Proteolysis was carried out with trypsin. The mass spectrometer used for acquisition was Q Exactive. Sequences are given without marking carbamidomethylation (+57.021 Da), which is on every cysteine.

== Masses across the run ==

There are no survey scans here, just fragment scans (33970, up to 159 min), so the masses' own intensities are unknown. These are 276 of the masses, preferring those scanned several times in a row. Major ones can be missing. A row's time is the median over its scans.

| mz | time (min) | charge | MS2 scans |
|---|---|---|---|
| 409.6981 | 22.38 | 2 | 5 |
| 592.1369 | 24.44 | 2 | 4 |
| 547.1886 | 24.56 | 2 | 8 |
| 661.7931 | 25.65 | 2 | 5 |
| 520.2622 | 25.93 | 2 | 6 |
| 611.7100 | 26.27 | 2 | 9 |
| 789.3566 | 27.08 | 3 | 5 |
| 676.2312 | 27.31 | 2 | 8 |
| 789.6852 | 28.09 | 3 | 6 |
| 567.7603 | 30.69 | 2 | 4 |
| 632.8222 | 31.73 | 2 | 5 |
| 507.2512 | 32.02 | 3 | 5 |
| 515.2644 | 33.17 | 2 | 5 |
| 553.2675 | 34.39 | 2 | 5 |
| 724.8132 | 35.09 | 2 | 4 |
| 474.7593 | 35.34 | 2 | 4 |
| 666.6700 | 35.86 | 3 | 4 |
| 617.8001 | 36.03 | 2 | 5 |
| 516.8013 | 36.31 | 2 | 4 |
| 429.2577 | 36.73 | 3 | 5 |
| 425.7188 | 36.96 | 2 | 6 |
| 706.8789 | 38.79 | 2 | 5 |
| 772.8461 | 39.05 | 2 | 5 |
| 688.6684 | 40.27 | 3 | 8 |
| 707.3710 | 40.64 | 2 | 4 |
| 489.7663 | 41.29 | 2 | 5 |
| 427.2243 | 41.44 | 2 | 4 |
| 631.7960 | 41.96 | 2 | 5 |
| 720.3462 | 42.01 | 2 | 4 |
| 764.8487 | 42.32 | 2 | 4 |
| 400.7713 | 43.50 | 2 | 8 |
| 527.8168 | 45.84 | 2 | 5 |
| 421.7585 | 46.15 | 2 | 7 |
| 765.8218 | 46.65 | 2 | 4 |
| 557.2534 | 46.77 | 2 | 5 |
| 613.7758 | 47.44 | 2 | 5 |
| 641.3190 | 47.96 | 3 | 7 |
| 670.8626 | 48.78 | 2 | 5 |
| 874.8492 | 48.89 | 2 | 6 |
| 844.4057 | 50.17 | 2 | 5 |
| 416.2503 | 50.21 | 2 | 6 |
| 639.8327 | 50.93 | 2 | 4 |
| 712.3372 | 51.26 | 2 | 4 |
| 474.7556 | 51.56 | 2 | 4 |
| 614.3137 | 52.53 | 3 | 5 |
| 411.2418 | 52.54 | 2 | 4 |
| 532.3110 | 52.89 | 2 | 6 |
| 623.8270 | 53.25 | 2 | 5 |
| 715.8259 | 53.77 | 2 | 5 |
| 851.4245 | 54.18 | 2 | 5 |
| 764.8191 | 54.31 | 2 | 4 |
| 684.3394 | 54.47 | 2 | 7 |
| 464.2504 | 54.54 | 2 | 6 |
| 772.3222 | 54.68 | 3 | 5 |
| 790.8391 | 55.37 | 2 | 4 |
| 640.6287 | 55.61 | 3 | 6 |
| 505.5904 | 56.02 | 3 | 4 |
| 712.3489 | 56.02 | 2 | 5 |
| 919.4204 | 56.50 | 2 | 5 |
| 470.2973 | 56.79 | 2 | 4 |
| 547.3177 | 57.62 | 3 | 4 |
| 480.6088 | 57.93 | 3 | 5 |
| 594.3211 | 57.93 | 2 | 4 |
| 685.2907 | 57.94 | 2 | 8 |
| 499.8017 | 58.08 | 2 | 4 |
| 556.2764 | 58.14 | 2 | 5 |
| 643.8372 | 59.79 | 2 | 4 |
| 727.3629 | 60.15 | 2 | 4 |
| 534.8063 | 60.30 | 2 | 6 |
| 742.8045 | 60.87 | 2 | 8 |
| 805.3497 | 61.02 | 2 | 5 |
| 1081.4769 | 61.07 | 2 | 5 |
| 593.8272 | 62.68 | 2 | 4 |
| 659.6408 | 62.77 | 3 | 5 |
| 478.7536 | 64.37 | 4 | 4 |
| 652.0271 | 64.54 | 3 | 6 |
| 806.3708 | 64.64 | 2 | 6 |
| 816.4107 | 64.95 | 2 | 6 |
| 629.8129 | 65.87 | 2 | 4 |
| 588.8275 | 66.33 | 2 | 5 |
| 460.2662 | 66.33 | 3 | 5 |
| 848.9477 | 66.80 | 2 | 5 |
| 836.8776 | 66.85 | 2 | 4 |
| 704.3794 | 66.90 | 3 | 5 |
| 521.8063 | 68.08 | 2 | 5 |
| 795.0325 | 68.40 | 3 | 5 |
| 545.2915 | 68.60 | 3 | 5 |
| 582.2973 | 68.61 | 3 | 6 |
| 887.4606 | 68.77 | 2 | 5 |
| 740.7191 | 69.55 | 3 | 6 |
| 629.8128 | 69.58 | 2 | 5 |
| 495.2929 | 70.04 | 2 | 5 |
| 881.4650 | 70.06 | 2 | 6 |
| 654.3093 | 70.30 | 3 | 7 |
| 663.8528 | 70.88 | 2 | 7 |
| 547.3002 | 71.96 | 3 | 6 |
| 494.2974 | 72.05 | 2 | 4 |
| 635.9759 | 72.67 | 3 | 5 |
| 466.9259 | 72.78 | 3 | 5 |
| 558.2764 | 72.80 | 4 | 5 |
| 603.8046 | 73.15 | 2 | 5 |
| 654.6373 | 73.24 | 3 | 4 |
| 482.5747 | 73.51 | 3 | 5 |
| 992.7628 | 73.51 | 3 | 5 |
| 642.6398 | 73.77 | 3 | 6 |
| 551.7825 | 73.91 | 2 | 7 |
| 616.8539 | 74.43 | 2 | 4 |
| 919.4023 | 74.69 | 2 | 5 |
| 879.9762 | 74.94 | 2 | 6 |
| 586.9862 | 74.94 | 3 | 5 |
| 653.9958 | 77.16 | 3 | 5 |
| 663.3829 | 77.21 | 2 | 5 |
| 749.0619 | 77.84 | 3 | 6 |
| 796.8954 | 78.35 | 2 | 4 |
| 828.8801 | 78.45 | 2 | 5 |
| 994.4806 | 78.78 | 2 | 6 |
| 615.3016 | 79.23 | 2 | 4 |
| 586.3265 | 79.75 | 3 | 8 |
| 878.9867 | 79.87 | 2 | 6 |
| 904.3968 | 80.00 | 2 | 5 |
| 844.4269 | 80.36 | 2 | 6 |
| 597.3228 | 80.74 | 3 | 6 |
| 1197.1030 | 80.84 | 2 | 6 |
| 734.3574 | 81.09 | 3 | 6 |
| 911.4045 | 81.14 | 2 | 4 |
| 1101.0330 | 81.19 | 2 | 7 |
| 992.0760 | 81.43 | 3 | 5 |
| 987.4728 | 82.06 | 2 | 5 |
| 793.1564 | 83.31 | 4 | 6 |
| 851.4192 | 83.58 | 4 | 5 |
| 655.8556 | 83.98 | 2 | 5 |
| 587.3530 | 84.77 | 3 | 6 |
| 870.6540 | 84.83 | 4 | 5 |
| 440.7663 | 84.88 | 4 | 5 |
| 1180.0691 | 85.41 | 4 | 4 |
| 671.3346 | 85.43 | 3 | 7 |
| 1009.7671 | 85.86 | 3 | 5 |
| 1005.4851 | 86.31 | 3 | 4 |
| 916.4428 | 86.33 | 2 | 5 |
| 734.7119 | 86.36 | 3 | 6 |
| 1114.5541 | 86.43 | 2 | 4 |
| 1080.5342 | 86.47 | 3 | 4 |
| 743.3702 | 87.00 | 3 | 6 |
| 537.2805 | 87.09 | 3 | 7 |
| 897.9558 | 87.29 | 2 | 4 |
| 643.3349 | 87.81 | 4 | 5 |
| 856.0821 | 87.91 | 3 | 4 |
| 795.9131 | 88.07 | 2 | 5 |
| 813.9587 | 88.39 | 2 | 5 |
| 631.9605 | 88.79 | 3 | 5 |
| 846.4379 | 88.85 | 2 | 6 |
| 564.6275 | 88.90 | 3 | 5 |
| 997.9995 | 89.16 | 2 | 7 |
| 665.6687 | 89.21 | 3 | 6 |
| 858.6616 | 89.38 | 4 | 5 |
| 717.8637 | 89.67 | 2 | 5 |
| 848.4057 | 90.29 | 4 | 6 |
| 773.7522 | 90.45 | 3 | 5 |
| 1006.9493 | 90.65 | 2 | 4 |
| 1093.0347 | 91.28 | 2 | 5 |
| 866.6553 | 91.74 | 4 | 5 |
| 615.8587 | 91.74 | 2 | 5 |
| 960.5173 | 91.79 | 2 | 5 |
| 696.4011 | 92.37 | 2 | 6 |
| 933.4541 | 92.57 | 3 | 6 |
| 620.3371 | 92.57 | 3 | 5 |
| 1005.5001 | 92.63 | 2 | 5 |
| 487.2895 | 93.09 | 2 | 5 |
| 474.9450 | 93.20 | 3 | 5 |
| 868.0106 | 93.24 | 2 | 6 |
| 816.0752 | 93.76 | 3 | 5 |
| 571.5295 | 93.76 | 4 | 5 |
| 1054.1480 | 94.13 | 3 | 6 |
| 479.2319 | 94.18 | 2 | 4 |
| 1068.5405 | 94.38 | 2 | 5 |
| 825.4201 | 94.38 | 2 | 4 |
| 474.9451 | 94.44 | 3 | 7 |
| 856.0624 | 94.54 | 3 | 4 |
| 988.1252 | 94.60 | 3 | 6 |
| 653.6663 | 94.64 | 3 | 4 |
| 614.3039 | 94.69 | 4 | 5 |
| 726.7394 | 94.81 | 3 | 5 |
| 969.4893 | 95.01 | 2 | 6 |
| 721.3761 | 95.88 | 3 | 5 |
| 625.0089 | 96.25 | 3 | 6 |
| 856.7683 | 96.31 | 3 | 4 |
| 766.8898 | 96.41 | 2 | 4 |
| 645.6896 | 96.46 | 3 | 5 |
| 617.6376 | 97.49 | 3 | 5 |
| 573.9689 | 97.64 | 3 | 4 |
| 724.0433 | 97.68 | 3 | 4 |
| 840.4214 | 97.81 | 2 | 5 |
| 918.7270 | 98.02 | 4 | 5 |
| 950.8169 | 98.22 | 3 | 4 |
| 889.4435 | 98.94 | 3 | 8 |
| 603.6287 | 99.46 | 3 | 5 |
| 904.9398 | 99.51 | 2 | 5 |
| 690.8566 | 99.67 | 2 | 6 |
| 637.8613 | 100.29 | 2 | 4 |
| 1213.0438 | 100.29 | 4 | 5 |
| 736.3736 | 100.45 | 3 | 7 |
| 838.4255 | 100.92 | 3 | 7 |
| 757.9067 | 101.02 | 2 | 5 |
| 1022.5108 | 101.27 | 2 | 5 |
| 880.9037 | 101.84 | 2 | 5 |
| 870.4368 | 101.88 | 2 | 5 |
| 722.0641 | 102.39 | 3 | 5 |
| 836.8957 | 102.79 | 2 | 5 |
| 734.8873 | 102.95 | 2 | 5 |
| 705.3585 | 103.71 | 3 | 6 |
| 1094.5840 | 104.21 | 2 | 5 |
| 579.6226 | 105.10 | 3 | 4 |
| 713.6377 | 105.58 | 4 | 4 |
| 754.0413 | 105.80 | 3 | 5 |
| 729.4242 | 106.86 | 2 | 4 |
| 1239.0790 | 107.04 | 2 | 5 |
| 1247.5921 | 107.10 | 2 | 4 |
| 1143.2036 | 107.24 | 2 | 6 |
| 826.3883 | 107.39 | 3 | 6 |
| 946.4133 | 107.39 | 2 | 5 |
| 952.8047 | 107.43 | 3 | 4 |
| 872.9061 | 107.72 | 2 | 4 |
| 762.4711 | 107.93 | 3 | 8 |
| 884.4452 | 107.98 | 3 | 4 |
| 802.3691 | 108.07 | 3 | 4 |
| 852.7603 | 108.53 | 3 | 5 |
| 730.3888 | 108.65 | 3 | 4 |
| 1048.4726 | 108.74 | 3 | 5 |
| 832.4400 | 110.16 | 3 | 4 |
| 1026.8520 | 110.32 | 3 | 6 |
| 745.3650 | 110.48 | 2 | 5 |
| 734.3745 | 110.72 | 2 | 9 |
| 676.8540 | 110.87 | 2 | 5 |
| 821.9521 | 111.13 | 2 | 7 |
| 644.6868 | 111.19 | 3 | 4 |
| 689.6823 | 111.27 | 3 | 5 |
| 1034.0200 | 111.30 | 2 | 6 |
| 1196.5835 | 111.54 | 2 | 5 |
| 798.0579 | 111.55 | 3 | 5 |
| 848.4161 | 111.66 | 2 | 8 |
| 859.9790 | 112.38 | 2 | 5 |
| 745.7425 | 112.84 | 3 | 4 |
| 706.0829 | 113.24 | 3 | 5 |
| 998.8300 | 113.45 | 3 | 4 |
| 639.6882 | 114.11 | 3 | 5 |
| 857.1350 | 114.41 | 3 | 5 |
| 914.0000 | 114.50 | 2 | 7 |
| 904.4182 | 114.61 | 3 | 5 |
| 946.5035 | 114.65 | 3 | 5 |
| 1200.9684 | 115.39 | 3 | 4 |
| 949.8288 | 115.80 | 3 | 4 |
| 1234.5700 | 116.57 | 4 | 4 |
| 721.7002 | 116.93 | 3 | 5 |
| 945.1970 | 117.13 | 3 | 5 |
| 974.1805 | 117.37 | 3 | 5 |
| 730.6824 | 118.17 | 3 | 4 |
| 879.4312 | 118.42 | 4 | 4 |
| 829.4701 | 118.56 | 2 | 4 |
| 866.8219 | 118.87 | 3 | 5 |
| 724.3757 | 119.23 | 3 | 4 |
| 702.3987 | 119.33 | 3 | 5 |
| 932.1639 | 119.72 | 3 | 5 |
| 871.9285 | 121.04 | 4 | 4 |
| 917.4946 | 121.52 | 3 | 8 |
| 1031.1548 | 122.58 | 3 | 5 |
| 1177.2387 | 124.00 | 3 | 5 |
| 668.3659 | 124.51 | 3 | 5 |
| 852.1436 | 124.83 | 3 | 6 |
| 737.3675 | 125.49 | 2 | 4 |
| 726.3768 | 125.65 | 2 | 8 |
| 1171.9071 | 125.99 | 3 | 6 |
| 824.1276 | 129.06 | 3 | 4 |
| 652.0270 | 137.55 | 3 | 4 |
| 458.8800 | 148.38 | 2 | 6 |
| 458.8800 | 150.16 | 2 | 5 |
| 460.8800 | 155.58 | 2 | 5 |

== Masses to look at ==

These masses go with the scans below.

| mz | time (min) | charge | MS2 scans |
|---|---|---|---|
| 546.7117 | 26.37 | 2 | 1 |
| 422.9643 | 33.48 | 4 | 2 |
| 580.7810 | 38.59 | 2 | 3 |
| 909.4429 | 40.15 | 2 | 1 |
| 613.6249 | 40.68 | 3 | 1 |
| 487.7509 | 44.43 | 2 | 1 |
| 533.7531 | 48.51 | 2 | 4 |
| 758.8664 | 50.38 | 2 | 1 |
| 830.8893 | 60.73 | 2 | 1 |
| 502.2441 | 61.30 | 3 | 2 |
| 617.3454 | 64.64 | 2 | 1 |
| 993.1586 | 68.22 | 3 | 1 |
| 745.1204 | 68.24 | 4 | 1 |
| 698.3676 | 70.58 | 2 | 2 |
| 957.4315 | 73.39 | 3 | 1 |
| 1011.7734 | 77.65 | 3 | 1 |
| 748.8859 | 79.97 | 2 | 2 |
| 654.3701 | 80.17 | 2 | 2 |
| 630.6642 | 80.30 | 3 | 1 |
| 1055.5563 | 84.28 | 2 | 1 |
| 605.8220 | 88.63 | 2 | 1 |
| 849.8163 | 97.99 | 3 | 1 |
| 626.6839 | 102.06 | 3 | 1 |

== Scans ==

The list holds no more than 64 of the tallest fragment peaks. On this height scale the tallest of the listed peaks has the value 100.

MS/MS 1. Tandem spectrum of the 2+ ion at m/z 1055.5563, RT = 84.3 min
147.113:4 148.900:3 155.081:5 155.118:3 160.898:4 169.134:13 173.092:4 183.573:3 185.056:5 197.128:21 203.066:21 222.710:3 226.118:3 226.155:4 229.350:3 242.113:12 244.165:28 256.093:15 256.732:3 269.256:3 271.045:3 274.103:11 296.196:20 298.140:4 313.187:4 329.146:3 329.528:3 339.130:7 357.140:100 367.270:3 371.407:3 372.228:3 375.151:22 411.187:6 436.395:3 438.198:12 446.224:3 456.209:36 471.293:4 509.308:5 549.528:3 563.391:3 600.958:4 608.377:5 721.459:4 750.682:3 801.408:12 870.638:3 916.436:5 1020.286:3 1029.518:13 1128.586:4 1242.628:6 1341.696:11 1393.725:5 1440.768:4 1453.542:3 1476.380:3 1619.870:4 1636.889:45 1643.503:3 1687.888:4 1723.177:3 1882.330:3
Plausible peptides:
* DSATVPVVVNVLDTNDNIPK (prob. 99%)
Peak labels: 147.113: y1 | 244.165: y2 | 471.293: y4 | 801.408: y7 | 916.436: y8 | 1029.518: y9 | 1128.586: y10 | 1242.628: y11 | 1341.696: y12 | 1440.768: y13 | 1636.889: y15 | 203.066: b2 | 274.103: b3 | 375.151: b4 | 226.155: y2-H2O | 1619.870: y15-NH3 | 185.056: b2-H2O | 256.093: b3-H2O | 357.140: b4-H2O | 456.209: b5-H2O | 1393.725: b14-NH3 | 155.081: AT-H2O internal | 169.134: VP-CO internal | 173.092: AT internal | 197.128: VP internal | 296.196: VPV internal | 313.187: VVN internal | 509.308: PVVVN internal | 608.377: PVVVNV internal

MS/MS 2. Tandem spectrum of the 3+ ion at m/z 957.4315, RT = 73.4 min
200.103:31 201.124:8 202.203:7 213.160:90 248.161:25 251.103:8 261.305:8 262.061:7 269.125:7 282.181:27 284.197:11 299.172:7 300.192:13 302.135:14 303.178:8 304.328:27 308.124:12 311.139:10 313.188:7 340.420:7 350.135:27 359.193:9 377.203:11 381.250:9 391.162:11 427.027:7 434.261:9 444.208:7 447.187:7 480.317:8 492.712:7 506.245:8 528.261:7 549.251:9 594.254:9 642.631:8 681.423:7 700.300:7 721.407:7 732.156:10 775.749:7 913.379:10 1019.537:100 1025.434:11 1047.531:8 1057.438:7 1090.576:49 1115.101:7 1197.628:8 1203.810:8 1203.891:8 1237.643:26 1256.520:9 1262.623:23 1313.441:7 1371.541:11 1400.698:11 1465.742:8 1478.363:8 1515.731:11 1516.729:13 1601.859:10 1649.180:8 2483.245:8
Plausible peptides:
* LVAQLADLEECKEDLDDDEYEETK (prob. 90%)
Peak labels: 248.161: y2 | 377.203: y3 | 506.245: y4 | 913.379: y7 | 1256.520: y10 | 1371.541: y11 | 213.160: b2 | 284.197: b3 | 359.193: y3-H2O | 299.172: VAQ internal | 313.188: AQL internal

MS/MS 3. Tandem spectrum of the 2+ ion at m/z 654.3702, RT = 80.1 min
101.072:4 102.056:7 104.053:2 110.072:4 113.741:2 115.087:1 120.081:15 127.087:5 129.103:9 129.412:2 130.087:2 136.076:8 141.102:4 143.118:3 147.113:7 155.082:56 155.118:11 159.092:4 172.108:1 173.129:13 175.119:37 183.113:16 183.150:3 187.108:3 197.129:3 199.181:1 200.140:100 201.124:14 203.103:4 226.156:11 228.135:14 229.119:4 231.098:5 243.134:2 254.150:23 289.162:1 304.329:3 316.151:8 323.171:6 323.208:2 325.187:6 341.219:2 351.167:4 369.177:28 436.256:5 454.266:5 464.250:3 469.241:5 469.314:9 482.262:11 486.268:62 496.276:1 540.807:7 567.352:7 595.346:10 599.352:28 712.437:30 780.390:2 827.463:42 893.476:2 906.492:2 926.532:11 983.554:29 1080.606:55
Plausible peptides:
* NLPGVDLLPVDR (prob. 99%)
Peak labels: 175.119: y1 | 486.268: y4 | 599.352: y5 | 712.437: y6 | 827.463: y7 | 926.532: y8 | 983.554: y9 | 1080.606: y10 | 540.807: y10++ | 228.135: b2 | 325.187: b3 | 469.241: y4-NH3 | 464.250: b5-NH3 | 200.140: a2 | 127.087: PG-CO internal | 155.082: PG internal | 197.129: PV internal | 201.124: DL-CO internal | 229.119: DL internal | 254.150: PGV internal | 369.177: PGVD internal | 482.262: PGVDL internal | 595.346: PGVDLL internal

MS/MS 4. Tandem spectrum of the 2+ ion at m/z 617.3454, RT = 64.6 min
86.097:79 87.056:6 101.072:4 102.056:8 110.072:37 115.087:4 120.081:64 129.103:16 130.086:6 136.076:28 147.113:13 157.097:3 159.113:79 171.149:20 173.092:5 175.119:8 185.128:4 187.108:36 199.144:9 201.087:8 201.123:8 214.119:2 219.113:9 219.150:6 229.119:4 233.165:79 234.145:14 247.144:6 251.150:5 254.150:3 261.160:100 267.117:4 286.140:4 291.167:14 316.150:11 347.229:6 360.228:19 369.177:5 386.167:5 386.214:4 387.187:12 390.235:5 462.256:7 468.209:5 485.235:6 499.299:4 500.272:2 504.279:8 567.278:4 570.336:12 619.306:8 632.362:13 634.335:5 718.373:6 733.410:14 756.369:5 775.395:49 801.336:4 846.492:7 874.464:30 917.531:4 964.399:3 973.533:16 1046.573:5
Plausible peptides:
* LFVVGVDNVGSK (prob. 99%)
Peak labels: 147.113: y1 | 234.145: y2 | 291.167: y3 | 390.235: y4 | 504.279: y5 | 619.306: y6 | 718.373: y7 | 775.395: y8 | 874.464: y9 | 973.533: y10 | 261.160: b2 | 360.228: b3 | 129.103: y1-H2O | 130.086: y1-NH3 | 233.165: a2 | 157.097: VG internal | 171.149: VV-CO internal | 199.144: VV internal | 214.119: NV internal | 219.150: FV-CO internal | 247.144: FV internal | 386.167: GVDN internal | 86.097: imm. L/I | 87.056: imm. N | 120.081: imm. F
Looks chimeric with: SVEALTGIDISK, charge 2, m/z 616.84; its peaks: 187.108: b2 | 316.150: b3 | 347.229: y3 | 387.187: b4 | 462.256: y4 | 500.272: b5 | 632.362: y6 | 733.410: y7 | 846.492: y8 | 917.531: y9 | 1046.573: y10

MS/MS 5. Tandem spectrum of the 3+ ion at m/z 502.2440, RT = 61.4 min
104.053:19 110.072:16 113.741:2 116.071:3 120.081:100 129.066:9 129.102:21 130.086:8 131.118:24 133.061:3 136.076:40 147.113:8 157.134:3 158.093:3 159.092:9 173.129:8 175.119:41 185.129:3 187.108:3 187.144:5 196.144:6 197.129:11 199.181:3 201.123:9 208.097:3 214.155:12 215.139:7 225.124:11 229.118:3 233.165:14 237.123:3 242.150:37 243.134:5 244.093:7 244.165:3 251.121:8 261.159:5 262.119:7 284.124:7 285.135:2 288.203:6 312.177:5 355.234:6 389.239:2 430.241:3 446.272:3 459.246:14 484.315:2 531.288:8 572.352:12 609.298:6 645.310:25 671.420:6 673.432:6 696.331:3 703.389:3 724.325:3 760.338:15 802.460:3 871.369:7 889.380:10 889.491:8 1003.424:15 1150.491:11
Plausible peptides:
* IQIFNEDGEFHR (prob. 99%)
Peak labels: 175.119: y1 | 312.177: y2 | 459.246: y3 | 645.310: y5 | 760.338: y6 | 889.380: y7 | 1003.424: y8 | 1150.491: y9 | 242.150: b2 | 355.234: b3 | 158.093: y1-NH3 | 871.369: y7-H2O | 225.124: b2-NH3 | 214.155: a2 | 233.165: IF-CO internal | 244.093: NE internal | 261.159: IF internal | 262.119: FN internal | 285.135: FH internal | 110.072: imm. H | 120.081: imm. F

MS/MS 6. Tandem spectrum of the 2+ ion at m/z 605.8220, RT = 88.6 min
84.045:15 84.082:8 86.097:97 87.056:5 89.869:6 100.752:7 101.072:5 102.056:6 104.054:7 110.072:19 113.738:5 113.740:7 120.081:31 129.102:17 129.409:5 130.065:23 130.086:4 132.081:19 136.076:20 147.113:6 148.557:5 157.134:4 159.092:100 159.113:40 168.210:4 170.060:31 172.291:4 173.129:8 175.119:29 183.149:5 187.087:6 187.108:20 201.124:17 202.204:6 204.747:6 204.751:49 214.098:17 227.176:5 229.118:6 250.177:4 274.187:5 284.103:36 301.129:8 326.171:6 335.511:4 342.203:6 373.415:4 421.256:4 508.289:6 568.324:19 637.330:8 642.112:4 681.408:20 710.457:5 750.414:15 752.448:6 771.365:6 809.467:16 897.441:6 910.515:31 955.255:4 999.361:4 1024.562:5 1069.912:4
Plausible peptides:
* WNTGALFFVR (prob. 99%)
Peak labels: 175.119: y1 | 274.187: y2 | 421.256: y3 | 568.324: y4 | 681.408: y5 | 752.448: y6 | 809.467: y7 | 910.515: y8 | 1024.562: y9 | 301.129: b2 | 284.103: b2-NH3 | 86.097: imm. L/I | 87.056: imm. N | 120.081: imm. F | 159.092: imm. W

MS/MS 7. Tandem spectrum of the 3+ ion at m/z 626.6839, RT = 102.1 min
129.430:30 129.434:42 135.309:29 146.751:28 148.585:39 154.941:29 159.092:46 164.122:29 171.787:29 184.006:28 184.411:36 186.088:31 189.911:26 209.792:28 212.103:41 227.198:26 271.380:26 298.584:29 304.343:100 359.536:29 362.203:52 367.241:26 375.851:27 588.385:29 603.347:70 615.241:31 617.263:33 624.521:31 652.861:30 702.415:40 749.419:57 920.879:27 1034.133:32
Plausible peptides:
* VPNPLDILGQEVLQSQK (prob. 85%)
* none of these (prob. 15%)
Peak labels: 362.203: y3 | 603.347: y5 | 702.415: y6 | 749.419: b7

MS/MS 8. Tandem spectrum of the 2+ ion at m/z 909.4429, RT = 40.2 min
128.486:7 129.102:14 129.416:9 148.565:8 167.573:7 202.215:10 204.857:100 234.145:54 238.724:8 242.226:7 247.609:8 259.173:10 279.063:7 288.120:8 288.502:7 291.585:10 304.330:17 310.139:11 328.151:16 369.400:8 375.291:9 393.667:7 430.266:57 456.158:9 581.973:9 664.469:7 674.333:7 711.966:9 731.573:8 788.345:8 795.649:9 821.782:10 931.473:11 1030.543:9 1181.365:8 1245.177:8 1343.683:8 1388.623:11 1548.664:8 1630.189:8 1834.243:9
Plausible peptides:
* [Acetyl]-TTTEGQQVEEKDPVSK (prob. 90%)
Peak labels: 234.145: y2 | 430.266: y4 | 931.473: y8 | 1030.543: y9 | 1343.683: y12 | 788.345: b7 | 1388.623: b12 | 129.102: y1-H2O | 328.151: b3-H2O | 288.120: TEG internal

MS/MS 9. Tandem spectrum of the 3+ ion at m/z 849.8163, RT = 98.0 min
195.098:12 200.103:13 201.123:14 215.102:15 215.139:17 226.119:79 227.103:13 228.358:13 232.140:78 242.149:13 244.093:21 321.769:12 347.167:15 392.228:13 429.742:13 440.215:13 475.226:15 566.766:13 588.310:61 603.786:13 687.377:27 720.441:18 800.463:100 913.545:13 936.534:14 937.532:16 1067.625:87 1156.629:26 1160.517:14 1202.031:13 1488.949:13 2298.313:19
Plausible peptides:
* VLVTHGISFLPQVDQIIVLQDGR (prob. 90%)
Peak labels: 232.140: y2 | 347.167: y3 | 475.226: y4 | 588.310: y5 | 687.377: y6 | 800.463: y7 | 913.545: y8 | 1156.629: y10 | 720.441: b7 | 1067.625: b10 | 936.534: b9-H2O | 201.123: VT internal | 215.102: VD internal | 226.119: PQ internal | 242.149: QI internal | 244.093: DQ internal | 440.215: PQVD internal | 937.532: b9-H2O iso1

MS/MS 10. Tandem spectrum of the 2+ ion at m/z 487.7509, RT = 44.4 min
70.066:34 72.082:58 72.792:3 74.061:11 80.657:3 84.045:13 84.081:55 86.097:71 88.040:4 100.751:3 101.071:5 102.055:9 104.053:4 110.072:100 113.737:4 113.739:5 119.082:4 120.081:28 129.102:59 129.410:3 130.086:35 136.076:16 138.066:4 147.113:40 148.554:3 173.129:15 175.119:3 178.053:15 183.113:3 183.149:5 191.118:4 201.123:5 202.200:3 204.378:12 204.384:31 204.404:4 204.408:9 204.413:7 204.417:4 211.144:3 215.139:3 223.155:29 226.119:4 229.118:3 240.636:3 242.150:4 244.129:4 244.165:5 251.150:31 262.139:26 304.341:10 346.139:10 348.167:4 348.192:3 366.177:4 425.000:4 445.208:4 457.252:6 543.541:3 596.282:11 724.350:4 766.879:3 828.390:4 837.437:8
Plausible peptides:
* HLDFTVDK (prob. 98%)
Peak labels: 147.113: y1 | 262.139: y2 | 724.350: y6 | 837.437: y7 | 251.150: b2 | 366.177: b3 | 828.390: b7 | 129.102: y1-H2O | 130.086: y1-NH3 | 244.129: y2-H2O | 348.167: b3-H2O | 596.282: b5-H2O | 223.155: a2 | 173.129: TV-CO internal | 183.113: TV-H2O internal | 201.123: TV internal | 229.118: LD internal | 348.192: FTV internal | 72.082: imm. V | 74.061: imm. T | 84.081: imm. K-NH3 | 86.097: imm. L/I | 88.040: imm. D | 110.072: imm. H | 120.081: imm. F

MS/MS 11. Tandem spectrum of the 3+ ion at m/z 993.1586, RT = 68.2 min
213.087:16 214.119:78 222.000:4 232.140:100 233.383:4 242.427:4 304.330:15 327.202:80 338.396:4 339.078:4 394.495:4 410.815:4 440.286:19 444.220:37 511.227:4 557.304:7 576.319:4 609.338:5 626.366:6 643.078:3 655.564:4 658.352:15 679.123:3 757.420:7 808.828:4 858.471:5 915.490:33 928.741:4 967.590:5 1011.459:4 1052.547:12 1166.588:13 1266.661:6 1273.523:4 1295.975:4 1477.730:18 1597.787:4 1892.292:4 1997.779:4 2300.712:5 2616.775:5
Plausible peptides:
* NVIIWGNHSSTQYPDVNHGTVTLPDGR (prob. 99%)
Peak labels: 232.140: y2 | 444.220: y4 | 557.304: y5 | 658.352: y6 | 757.420: y7 | 858.471: y8 | 915.490: y9 | 1052.547: y10 | 1166.588: y11 | 1477.730: y14 | 214.119: b2 | 327.202: b3 | 440.286: b4 | 626.366: b5 | 1597.787: b14 | 609.338: b5-NH3 | 213.087: PD internal

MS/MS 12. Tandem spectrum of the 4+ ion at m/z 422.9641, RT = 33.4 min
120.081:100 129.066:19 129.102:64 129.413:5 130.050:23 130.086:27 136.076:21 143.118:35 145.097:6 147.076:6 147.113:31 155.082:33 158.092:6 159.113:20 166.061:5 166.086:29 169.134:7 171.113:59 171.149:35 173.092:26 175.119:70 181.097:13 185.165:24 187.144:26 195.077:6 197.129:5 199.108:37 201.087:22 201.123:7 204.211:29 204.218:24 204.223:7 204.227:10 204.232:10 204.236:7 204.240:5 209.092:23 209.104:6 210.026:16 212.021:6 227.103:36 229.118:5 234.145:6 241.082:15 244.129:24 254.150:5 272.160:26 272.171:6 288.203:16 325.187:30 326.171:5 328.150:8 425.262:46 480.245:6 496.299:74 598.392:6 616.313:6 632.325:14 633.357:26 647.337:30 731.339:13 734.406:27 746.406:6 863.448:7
Plausible peptides:
* VATPEQAEETHAHIR (prob. 75%)
* none of these (prob. 25%)
Peak labels: 175.119: y1 | 288.203: y2 | 425.262: y3 | 496.299: y4 | 633.357: y5 | 734.406: y6 | 863.448: y7 | 171.113: b2 | 272.160: b3 | 158.092: y1-NH3 | 254.150: b3-H2O | 480.245: b5-H2O | 143.118: a2 | 328.150: TPE internal

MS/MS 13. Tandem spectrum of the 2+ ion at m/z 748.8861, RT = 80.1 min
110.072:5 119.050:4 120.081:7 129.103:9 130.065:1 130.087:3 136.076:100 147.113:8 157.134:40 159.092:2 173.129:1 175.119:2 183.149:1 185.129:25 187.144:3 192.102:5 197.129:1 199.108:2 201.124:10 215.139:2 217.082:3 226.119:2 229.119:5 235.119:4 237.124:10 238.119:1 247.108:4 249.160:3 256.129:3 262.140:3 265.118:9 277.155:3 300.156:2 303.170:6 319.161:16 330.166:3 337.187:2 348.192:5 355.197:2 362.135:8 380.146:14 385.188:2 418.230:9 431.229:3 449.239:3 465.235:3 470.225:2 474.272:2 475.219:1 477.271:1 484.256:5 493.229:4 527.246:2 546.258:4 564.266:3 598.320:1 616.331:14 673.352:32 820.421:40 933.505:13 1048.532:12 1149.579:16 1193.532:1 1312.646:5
Plausible peptides:
* ALYTDIFGPTVGDK (prob. 99%)
Peak labels: 147.113: y1 | 262.140: y2 | 319.161: y3 | 418.230: y4 | 616.331: y6 | 673.352: y7 | 820.421: y8 | 933.505: y9 | 1048.532: y10 | 1149.579: y11 | 1312.646: y12 | 185.129: b2 | 348.192: b3 | 449.239: b4 | 564.266: b5 | 129.103: y1-H2O | 130.087: y1-NH3 | 598.320: y6-H2O | 431.229: b4-H2O | 546.258: b5-H2O | 157.134: a2 | 173.129: TV-CO internal | 199.108: PT internal | 201.124: TV internal | 217.082: TD internal | 229.119: DI internal | 237.124: YT-CO internal | 238.119: GPT-H2O internal | 247.108: YT-H2O internal | 249.160: LY-CO internal | 256.129: GPT internal | 265.118: YT internal | 277.155: LY internal | 330.166: TDI internal | 355.197: GPTV internal | 362.135: YTD-H2O internal | 380.146: YTD internal | 470.225: PTVGD internal | 493.229: LYTD internal | 120.081: imm. F | 136.076: imm. Y

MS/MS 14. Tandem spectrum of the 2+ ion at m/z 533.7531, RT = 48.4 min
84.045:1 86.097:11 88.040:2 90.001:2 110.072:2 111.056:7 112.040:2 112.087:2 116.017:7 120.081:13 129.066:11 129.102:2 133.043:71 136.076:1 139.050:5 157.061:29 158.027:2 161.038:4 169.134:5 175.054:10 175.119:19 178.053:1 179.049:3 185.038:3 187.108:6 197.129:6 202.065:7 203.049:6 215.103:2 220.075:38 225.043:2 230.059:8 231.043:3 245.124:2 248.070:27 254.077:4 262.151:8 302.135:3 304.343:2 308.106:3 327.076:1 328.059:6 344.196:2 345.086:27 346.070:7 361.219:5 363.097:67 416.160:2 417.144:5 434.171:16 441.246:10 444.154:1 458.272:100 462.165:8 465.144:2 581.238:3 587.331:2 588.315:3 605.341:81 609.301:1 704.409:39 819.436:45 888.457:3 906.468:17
Plausible peptides:
* CSDVFPVSR (prob. 99%)
Peak labels: 175.119: y1 | 262.151: y2 | 361.219: y3 | 458.272: y4 | 605.341: y5 | 704.409: y6 | 819.436: y7 | 906.468: y8 | 248.070: b2 | 363.097: b3 | 462.165: b4 | 245.124: y2-NH3 | 344.196: y3-NH3 | 441.246: y4-NH3 | 587.331: y5-H2O | 588.315: y5-NH3 | 888.457: y8-H2O | 230.059: b2-H2O | 345.086: b3-H2O | 444.154: b4-H2O | 133.043: a1 | 220.075: a2 | 434.171: a4 | 169.134: PV-CO internal | 187.108: VS internal | 197.129: PV internal | 215.103: DV internal | 302.135: SDV internal | 88.040: imm. D | 112.087: imm. R-NH3 | 120.081: imm. F

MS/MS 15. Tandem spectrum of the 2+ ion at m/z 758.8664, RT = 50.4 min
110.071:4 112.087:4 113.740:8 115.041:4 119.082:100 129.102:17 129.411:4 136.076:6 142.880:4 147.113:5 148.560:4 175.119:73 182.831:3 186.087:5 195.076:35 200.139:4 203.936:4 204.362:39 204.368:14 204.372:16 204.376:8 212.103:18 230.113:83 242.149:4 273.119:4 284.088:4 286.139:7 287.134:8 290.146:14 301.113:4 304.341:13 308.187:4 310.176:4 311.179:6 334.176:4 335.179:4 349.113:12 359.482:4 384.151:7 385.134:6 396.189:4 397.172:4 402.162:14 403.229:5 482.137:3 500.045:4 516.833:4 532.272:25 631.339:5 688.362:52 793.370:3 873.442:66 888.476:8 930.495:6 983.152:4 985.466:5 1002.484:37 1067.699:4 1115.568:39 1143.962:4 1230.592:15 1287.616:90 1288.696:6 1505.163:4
Plausible peptides:
* TQGDLENAGVEIDR (prob. 99%)
Peak labels: 175.119: y1 | 290.146: y2 | 403.229: y3 | 532.272: y4 | 631.339: y5 | 688.362: y6 | 873.442: y8 | 1002.484: y9 | 1115.568: y10 | 1230.592: y11 | 1287.616: y12 | 230.113: b2 | 287.134: b3 | 402.162: b4 | 985.466: b10 | 273.119: y2-NH3 | 212.103: b2-H2O | 384.151: b4-H2O | 385.134: b4-NH3 | 186.087: QG internal | 286.139: GDL internal | 301.113: QGD internal | 112.087: imm. R-NH3

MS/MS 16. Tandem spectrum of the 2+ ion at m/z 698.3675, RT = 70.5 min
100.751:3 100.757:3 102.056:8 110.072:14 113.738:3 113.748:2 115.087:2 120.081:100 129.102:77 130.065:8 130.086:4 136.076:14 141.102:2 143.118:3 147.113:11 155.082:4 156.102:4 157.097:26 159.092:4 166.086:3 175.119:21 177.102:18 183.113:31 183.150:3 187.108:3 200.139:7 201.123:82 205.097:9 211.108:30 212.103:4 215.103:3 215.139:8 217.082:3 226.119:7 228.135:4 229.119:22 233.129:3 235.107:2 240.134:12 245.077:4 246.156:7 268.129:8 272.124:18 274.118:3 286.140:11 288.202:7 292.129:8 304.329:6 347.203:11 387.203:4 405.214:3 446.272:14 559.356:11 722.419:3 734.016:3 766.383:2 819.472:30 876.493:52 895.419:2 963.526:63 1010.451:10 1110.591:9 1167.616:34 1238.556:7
Plausible peptides:
* EVGFSGPYLVTAR (prob. 99%)
Peak labels: 175.119: y1 | 246.156: y2 | 347.203: y3 | 446.272: y4 | 559.356: y5 | 722.419: y6 | 819.472: y7 | 876.493: y8 | 963.526: y9 | 1110.591: y10 | 1167.616: y11 | 229.119: b2 | 286.140: b3 | 211.108: b2-H2O | 268.129: b3-H2O | 102.056: a1 | 201.123: a2 | 129.102: VG-CO internal | 155.082: GP internal | 157.097: VG internal | 177.102: GF-CO internal | 205.097: GF internal | 235.107: FS internal | 274.118: GFS-H2O internal | 292.129: GFS internal | 120.081: imm. F | 136.076: imm. Y

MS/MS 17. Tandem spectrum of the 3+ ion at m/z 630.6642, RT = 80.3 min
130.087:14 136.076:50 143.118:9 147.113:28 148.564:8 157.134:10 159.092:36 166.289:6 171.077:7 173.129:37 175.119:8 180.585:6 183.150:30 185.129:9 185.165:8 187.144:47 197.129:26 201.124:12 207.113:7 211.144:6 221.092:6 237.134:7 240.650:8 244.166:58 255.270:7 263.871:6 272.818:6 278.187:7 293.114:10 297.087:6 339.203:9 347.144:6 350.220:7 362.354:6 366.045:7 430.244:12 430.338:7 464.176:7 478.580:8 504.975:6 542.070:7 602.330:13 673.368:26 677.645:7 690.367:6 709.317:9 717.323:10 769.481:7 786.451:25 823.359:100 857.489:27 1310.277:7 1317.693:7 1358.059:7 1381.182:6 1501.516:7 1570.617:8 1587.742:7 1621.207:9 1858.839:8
Plausible peptides:
* IVHDEDNPLAIAATWPK (prob. 99%)
Peak labels: 147.113: y1 | 244.166: y2 | 430.244: y3 | 602.330: y5 | 673.368: y6 | 786.451: y7 | 857.489: y8 | 350.220: b3 | 709.317: b6 | 823.359: b7 | 130.087: y1-NH3 | 207.113: y3-NH3++ | 185.165: a2 | 157.134: LA-CO internal | 183.150: PL-CO internal | 185.129: LA internal | 211.144: PL internal | 237.134: VH internal | 159.092: imm. W

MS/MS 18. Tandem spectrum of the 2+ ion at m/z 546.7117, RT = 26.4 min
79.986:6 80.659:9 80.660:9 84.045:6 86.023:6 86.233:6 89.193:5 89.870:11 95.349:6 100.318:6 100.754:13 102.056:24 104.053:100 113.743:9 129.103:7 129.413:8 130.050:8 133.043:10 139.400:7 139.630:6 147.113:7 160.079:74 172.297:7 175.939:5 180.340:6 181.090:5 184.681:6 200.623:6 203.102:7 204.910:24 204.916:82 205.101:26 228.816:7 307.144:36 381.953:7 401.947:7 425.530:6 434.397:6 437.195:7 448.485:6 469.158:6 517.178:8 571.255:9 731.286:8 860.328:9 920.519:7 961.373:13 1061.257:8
Plausible peptides:
* MTECTYCK (prob. 99%)
Peak labels: 147.113: y1 | 307.144: y2 | 571.255: y4 | 731.286: y5 | 860.328: y6 | 961.373: y7 | 129.103: y1-H2O | 205.101: a2 | 84.045: imm. E-H2O | 102.056: imm. E | 104.053: imm. M | 133.043: imm. C(cam)

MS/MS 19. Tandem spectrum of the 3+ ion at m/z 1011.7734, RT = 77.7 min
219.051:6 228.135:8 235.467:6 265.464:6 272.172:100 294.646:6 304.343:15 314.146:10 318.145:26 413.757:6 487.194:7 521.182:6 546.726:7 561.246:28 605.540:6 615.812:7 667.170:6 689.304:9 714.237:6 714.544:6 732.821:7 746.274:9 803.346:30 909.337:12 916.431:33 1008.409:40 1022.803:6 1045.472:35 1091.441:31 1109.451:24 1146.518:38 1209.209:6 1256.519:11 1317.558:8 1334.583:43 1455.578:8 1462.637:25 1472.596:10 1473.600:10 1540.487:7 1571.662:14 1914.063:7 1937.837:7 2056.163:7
Plausible peptides:
* HGYESGDYVTFSEVQGMTELNQCEPR (prob. 99%)
Peak labels: 272.172: y2 | 561.246: y4 | 689.304: y5 | 803.346: y6 | 916.431: y7 | 1045.472: y8 | 1146.518: y9 | 1334.583: y11 | 1462.637: y12 | 487.194: b4 | 746.274: b7 | 909.337: b8 | 1008.409: b9 | 1109.451: b10 | 1256.519: b11 | 1472.596: b13 | 1571.662: b14 | 1317.558: y11-NH3 | 1091.441: b10-H2O | 228.135: VQ internal | 1473.600: b13 iso1

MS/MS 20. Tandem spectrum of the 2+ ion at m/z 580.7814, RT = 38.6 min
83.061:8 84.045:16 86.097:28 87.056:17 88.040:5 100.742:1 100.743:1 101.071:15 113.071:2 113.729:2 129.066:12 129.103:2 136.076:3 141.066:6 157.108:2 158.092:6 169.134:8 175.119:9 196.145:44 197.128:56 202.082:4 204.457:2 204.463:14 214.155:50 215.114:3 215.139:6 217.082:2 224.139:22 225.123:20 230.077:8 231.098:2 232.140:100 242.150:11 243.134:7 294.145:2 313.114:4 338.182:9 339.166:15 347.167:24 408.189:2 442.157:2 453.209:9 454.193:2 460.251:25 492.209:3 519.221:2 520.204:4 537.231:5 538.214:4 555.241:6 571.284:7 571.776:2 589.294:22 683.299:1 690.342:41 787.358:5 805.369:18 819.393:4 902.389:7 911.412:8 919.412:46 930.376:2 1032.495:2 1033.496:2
Plausible peptides:
* QLNDTELDGR (prob. 99%)
Peak labels: 175.119: y1 | 232.140: y2 | 347.167: y3 | 460.251: y4 | 589.294: y5 | 690.342: y6 | 805.369: y7 | 919.412: y8 | 1032.495: y9 | 242.150: b2 | 157.108: y1-H2O | 158.092: y1-NH3 | 215.114: y2-NH3 | 571.284: y5-H2O | 787.358: y7-H2O | 902.389: y8-NH3 | 224.139: b2-H2O | 225.123: b2-NH3 | 338.182: b3-H2O | 339.166: b3-NH3 | 453.209: b4-H2O | 454.193: b4-NH3 | 555.241: b5-NH3 | 683.299: b6-H2O | 911.412: b8-H2O | 101.071: a1 | 214.155: a2 | 571.776: precursor-H2O++ | 202.082: ND-CO internal | 215.139: EL-CO internal | 217.082: DT internal | 230.077: ND internal | 231.098: TE internal | 243.134: EL internal | 84.045: imm. E-H2O | 86.097: imm. L/I | 87.056: imm. N | 88.040: imm. D | 1033.496: y9 iso1

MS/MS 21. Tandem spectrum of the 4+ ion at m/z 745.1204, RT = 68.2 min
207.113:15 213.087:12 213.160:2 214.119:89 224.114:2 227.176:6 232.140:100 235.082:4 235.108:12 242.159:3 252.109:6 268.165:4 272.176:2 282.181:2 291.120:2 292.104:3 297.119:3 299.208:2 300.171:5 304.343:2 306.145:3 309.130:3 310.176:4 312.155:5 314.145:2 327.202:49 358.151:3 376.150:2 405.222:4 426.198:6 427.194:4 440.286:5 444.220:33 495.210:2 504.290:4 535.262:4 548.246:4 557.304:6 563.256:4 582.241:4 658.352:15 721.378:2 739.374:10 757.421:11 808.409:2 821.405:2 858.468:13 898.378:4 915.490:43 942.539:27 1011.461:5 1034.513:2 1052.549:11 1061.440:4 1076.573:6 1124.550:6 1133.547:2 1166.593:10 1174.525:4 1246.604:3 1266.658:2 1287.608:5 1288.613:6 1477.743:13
Same neutral mass as scan 11, at another charge and at about the same time. The peaks in common include scan 11's y5, y6, y7, y8, y9, y10, y11 and y14.
Plausible peptides:
* NVIIWGNHSSTQYPDVNHGTVTLPDGR (prob. 99%)
Peak labels: 232.140: y2 | 444.220: y4 | 557.304: y5 | 658.352: y6 | 757.421: y7 | 858.468: y8 | 915.490: y9 | 1052.549: y10 | 1166.593: y11 | 1477.743: y14 | 739.374: y14++ | 214.119: b2 | 327.202: b3 | 440.286: b4 | 427.194: y4-NH3 | 310.176: b3-NH3 | 299.208: a3 | 213.087: PD internal | 213.160: VI internal | 224.114: NH-CO internal | 227.176: II internal | 252.109: NH internal | 272.176: IW-CO internal | 300.171: IW internal | 309.130: GNH internal | 312.155: PDV internal | 358.151: WGN internal | 376.150: YPD internal | 426.198: PDVN internal | 495.210: WGNH internal | 563.256: PDVNH internal

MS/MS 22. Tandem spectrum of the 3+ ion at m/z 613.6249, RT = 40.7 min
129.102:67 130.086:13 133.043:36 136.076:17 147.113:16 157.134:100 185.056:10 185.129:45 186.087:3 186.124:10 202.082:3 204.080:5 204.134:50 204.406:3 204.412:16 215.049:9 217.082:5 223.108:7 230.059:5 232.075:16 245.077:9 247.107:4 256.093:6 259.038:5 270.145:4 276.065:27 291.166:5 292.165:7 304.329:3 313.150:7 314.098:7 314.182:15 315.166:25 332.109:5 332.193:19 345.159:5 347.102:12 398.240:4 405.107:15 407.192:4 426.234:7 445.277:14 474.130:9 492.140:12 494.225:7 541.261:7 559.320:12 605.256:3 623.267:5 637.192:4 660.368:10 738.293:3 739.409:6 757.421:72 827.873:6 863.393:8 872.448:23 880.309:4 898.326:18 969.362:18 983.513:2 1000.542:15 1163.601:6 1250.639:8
Plausible peptides:
* IACDESYKDPTNLQGK (prob. 99%)
Peak labels: 147.113: y1 | 204.134: y2 | 332.193: y3 | 445.277: y4 | 559.320: y5 | 660.368: y6 | 757.421: y7 | 872.448: y8 | 1000.542: y9 | 1163.601: y10 | 1250.639: y11 | 827.873: y14++ | 863.393: y15++ | 185.129: b2 | 345.159: b3 | 129.102: y1-H2O | 130.086: y1-NH3 | 186.124: y2-H2O | 314.182: y3-H2O | 315.166: y3-NH3 | 739.409: y7-H2O | 983.513: y9-NH3 | 157.134: a2 | 186.087: QG internal | 204.080: AC-CO internal | 217.082: ES internal | 232.075: AC internal | 245.077: DE internal | 276.065: CD internal | 292.165: YK internal | 313.150: PTN internal | 314.098: DES-H2O internal | 332.109: DES internal | 347.102: ACD internal | 405.107: CDE internal | 407.192: YKD internal | 426.234: PTNL internal | 492.140: CDES internal | 494.225: SYKD internal | 133.043: imm. C(cam) | 136.076: imm. Y

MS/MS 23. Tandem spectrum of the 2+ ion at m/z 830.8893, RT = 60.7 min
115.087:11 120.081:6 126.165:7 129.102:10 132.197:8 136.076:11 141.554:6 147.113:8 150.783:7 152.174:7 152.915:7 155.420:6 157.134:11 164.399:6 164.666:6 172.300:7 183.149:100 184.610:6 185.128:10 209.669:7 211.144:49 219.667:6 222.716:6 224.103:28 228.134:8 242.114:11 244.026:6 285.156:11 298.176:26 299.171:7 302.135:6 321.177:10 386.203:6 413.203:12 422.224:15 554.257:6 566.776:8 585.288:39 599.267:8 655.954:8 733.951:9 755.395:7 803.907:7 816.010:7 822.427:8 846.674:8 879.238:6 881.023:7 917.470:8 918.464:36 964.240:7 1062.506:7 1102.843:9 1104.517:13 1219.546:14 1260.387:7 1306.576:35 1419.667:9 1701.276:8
Plausible peptides:
* GSPLSDGEYAVYTSSK (prob. 99%)
Peak labels: 147.113: y1 | 321.177: y3 | 422.224: y4 | 585.288: y5 | 755.395: y7 | 918.464: y8 | 1104.517: y10 | 1219.546: y11 | 1306.576: y12 | 1419.667: y13 | 242.114: b3 | 129.102: y1-H2O | 224.103: b3-H2O | 298.176: SPL internal | 413.203: PLSD internal | 599.267: PLSDGE internal | 136.076: imm. Y

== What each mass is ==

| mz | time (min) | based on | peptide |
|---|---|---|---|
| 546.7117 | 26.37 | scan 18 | MTECTYCK |
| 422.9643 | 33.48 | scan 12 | VATPEQAEETHAHIR (uncertain) |
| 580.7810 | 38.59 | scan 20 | QLNDTELDGR |
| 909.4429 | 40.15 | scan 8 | [Acetyl]-TTTEGQQVEEKDPVSK |
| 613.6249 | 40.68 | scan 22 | IACDESYKDPTNLQGK |
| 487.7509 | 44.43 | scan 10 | HLDFTVDK |
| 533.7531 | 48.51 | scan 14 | CSDVFPVSR |
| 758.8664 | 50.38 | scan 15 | TQGDLENAGVEIDR |
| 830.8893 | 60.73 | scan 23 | GSPLSDGEYAVYTSSK |
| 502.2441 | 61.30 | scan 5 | IQIFNEDGEFHR |
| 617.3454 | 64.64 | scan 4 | LFVVGVDNVGSK |
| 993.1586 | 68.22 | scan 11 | NVIIWGNHSSTQYPDVNHGTVTLPDGR |
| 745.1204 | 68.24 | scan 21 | NVIIWGNHSSTQYPDVNHGTVTLPDGR |
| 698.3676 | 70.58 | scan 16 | EVGFSGPYLVTAR |
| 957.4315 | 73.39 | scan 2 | LVAQLADLEECKEDLDDDEYEETK |
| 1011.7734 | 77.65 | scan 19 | HGYESGDYVTFSEVQGMTELNQCEPR |
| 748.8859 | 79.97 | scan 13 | ALYTDIFGPTVGDK |
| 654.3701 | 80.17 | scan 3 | NLPGVDLLPVDR |
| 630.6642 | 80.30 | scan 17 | IVHDEDNPLAIAATWPK |
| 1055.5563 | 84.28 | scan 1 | DSATVPVVVNVLDTNDNIPK |
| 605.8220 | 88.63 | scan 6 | WNTGALFFVR |
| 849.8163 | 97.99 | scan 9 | VLVTHGISFLPQVDQIIVLQDGR |
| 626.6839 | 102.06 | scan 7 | VPNPLDILGQEVLQSQK |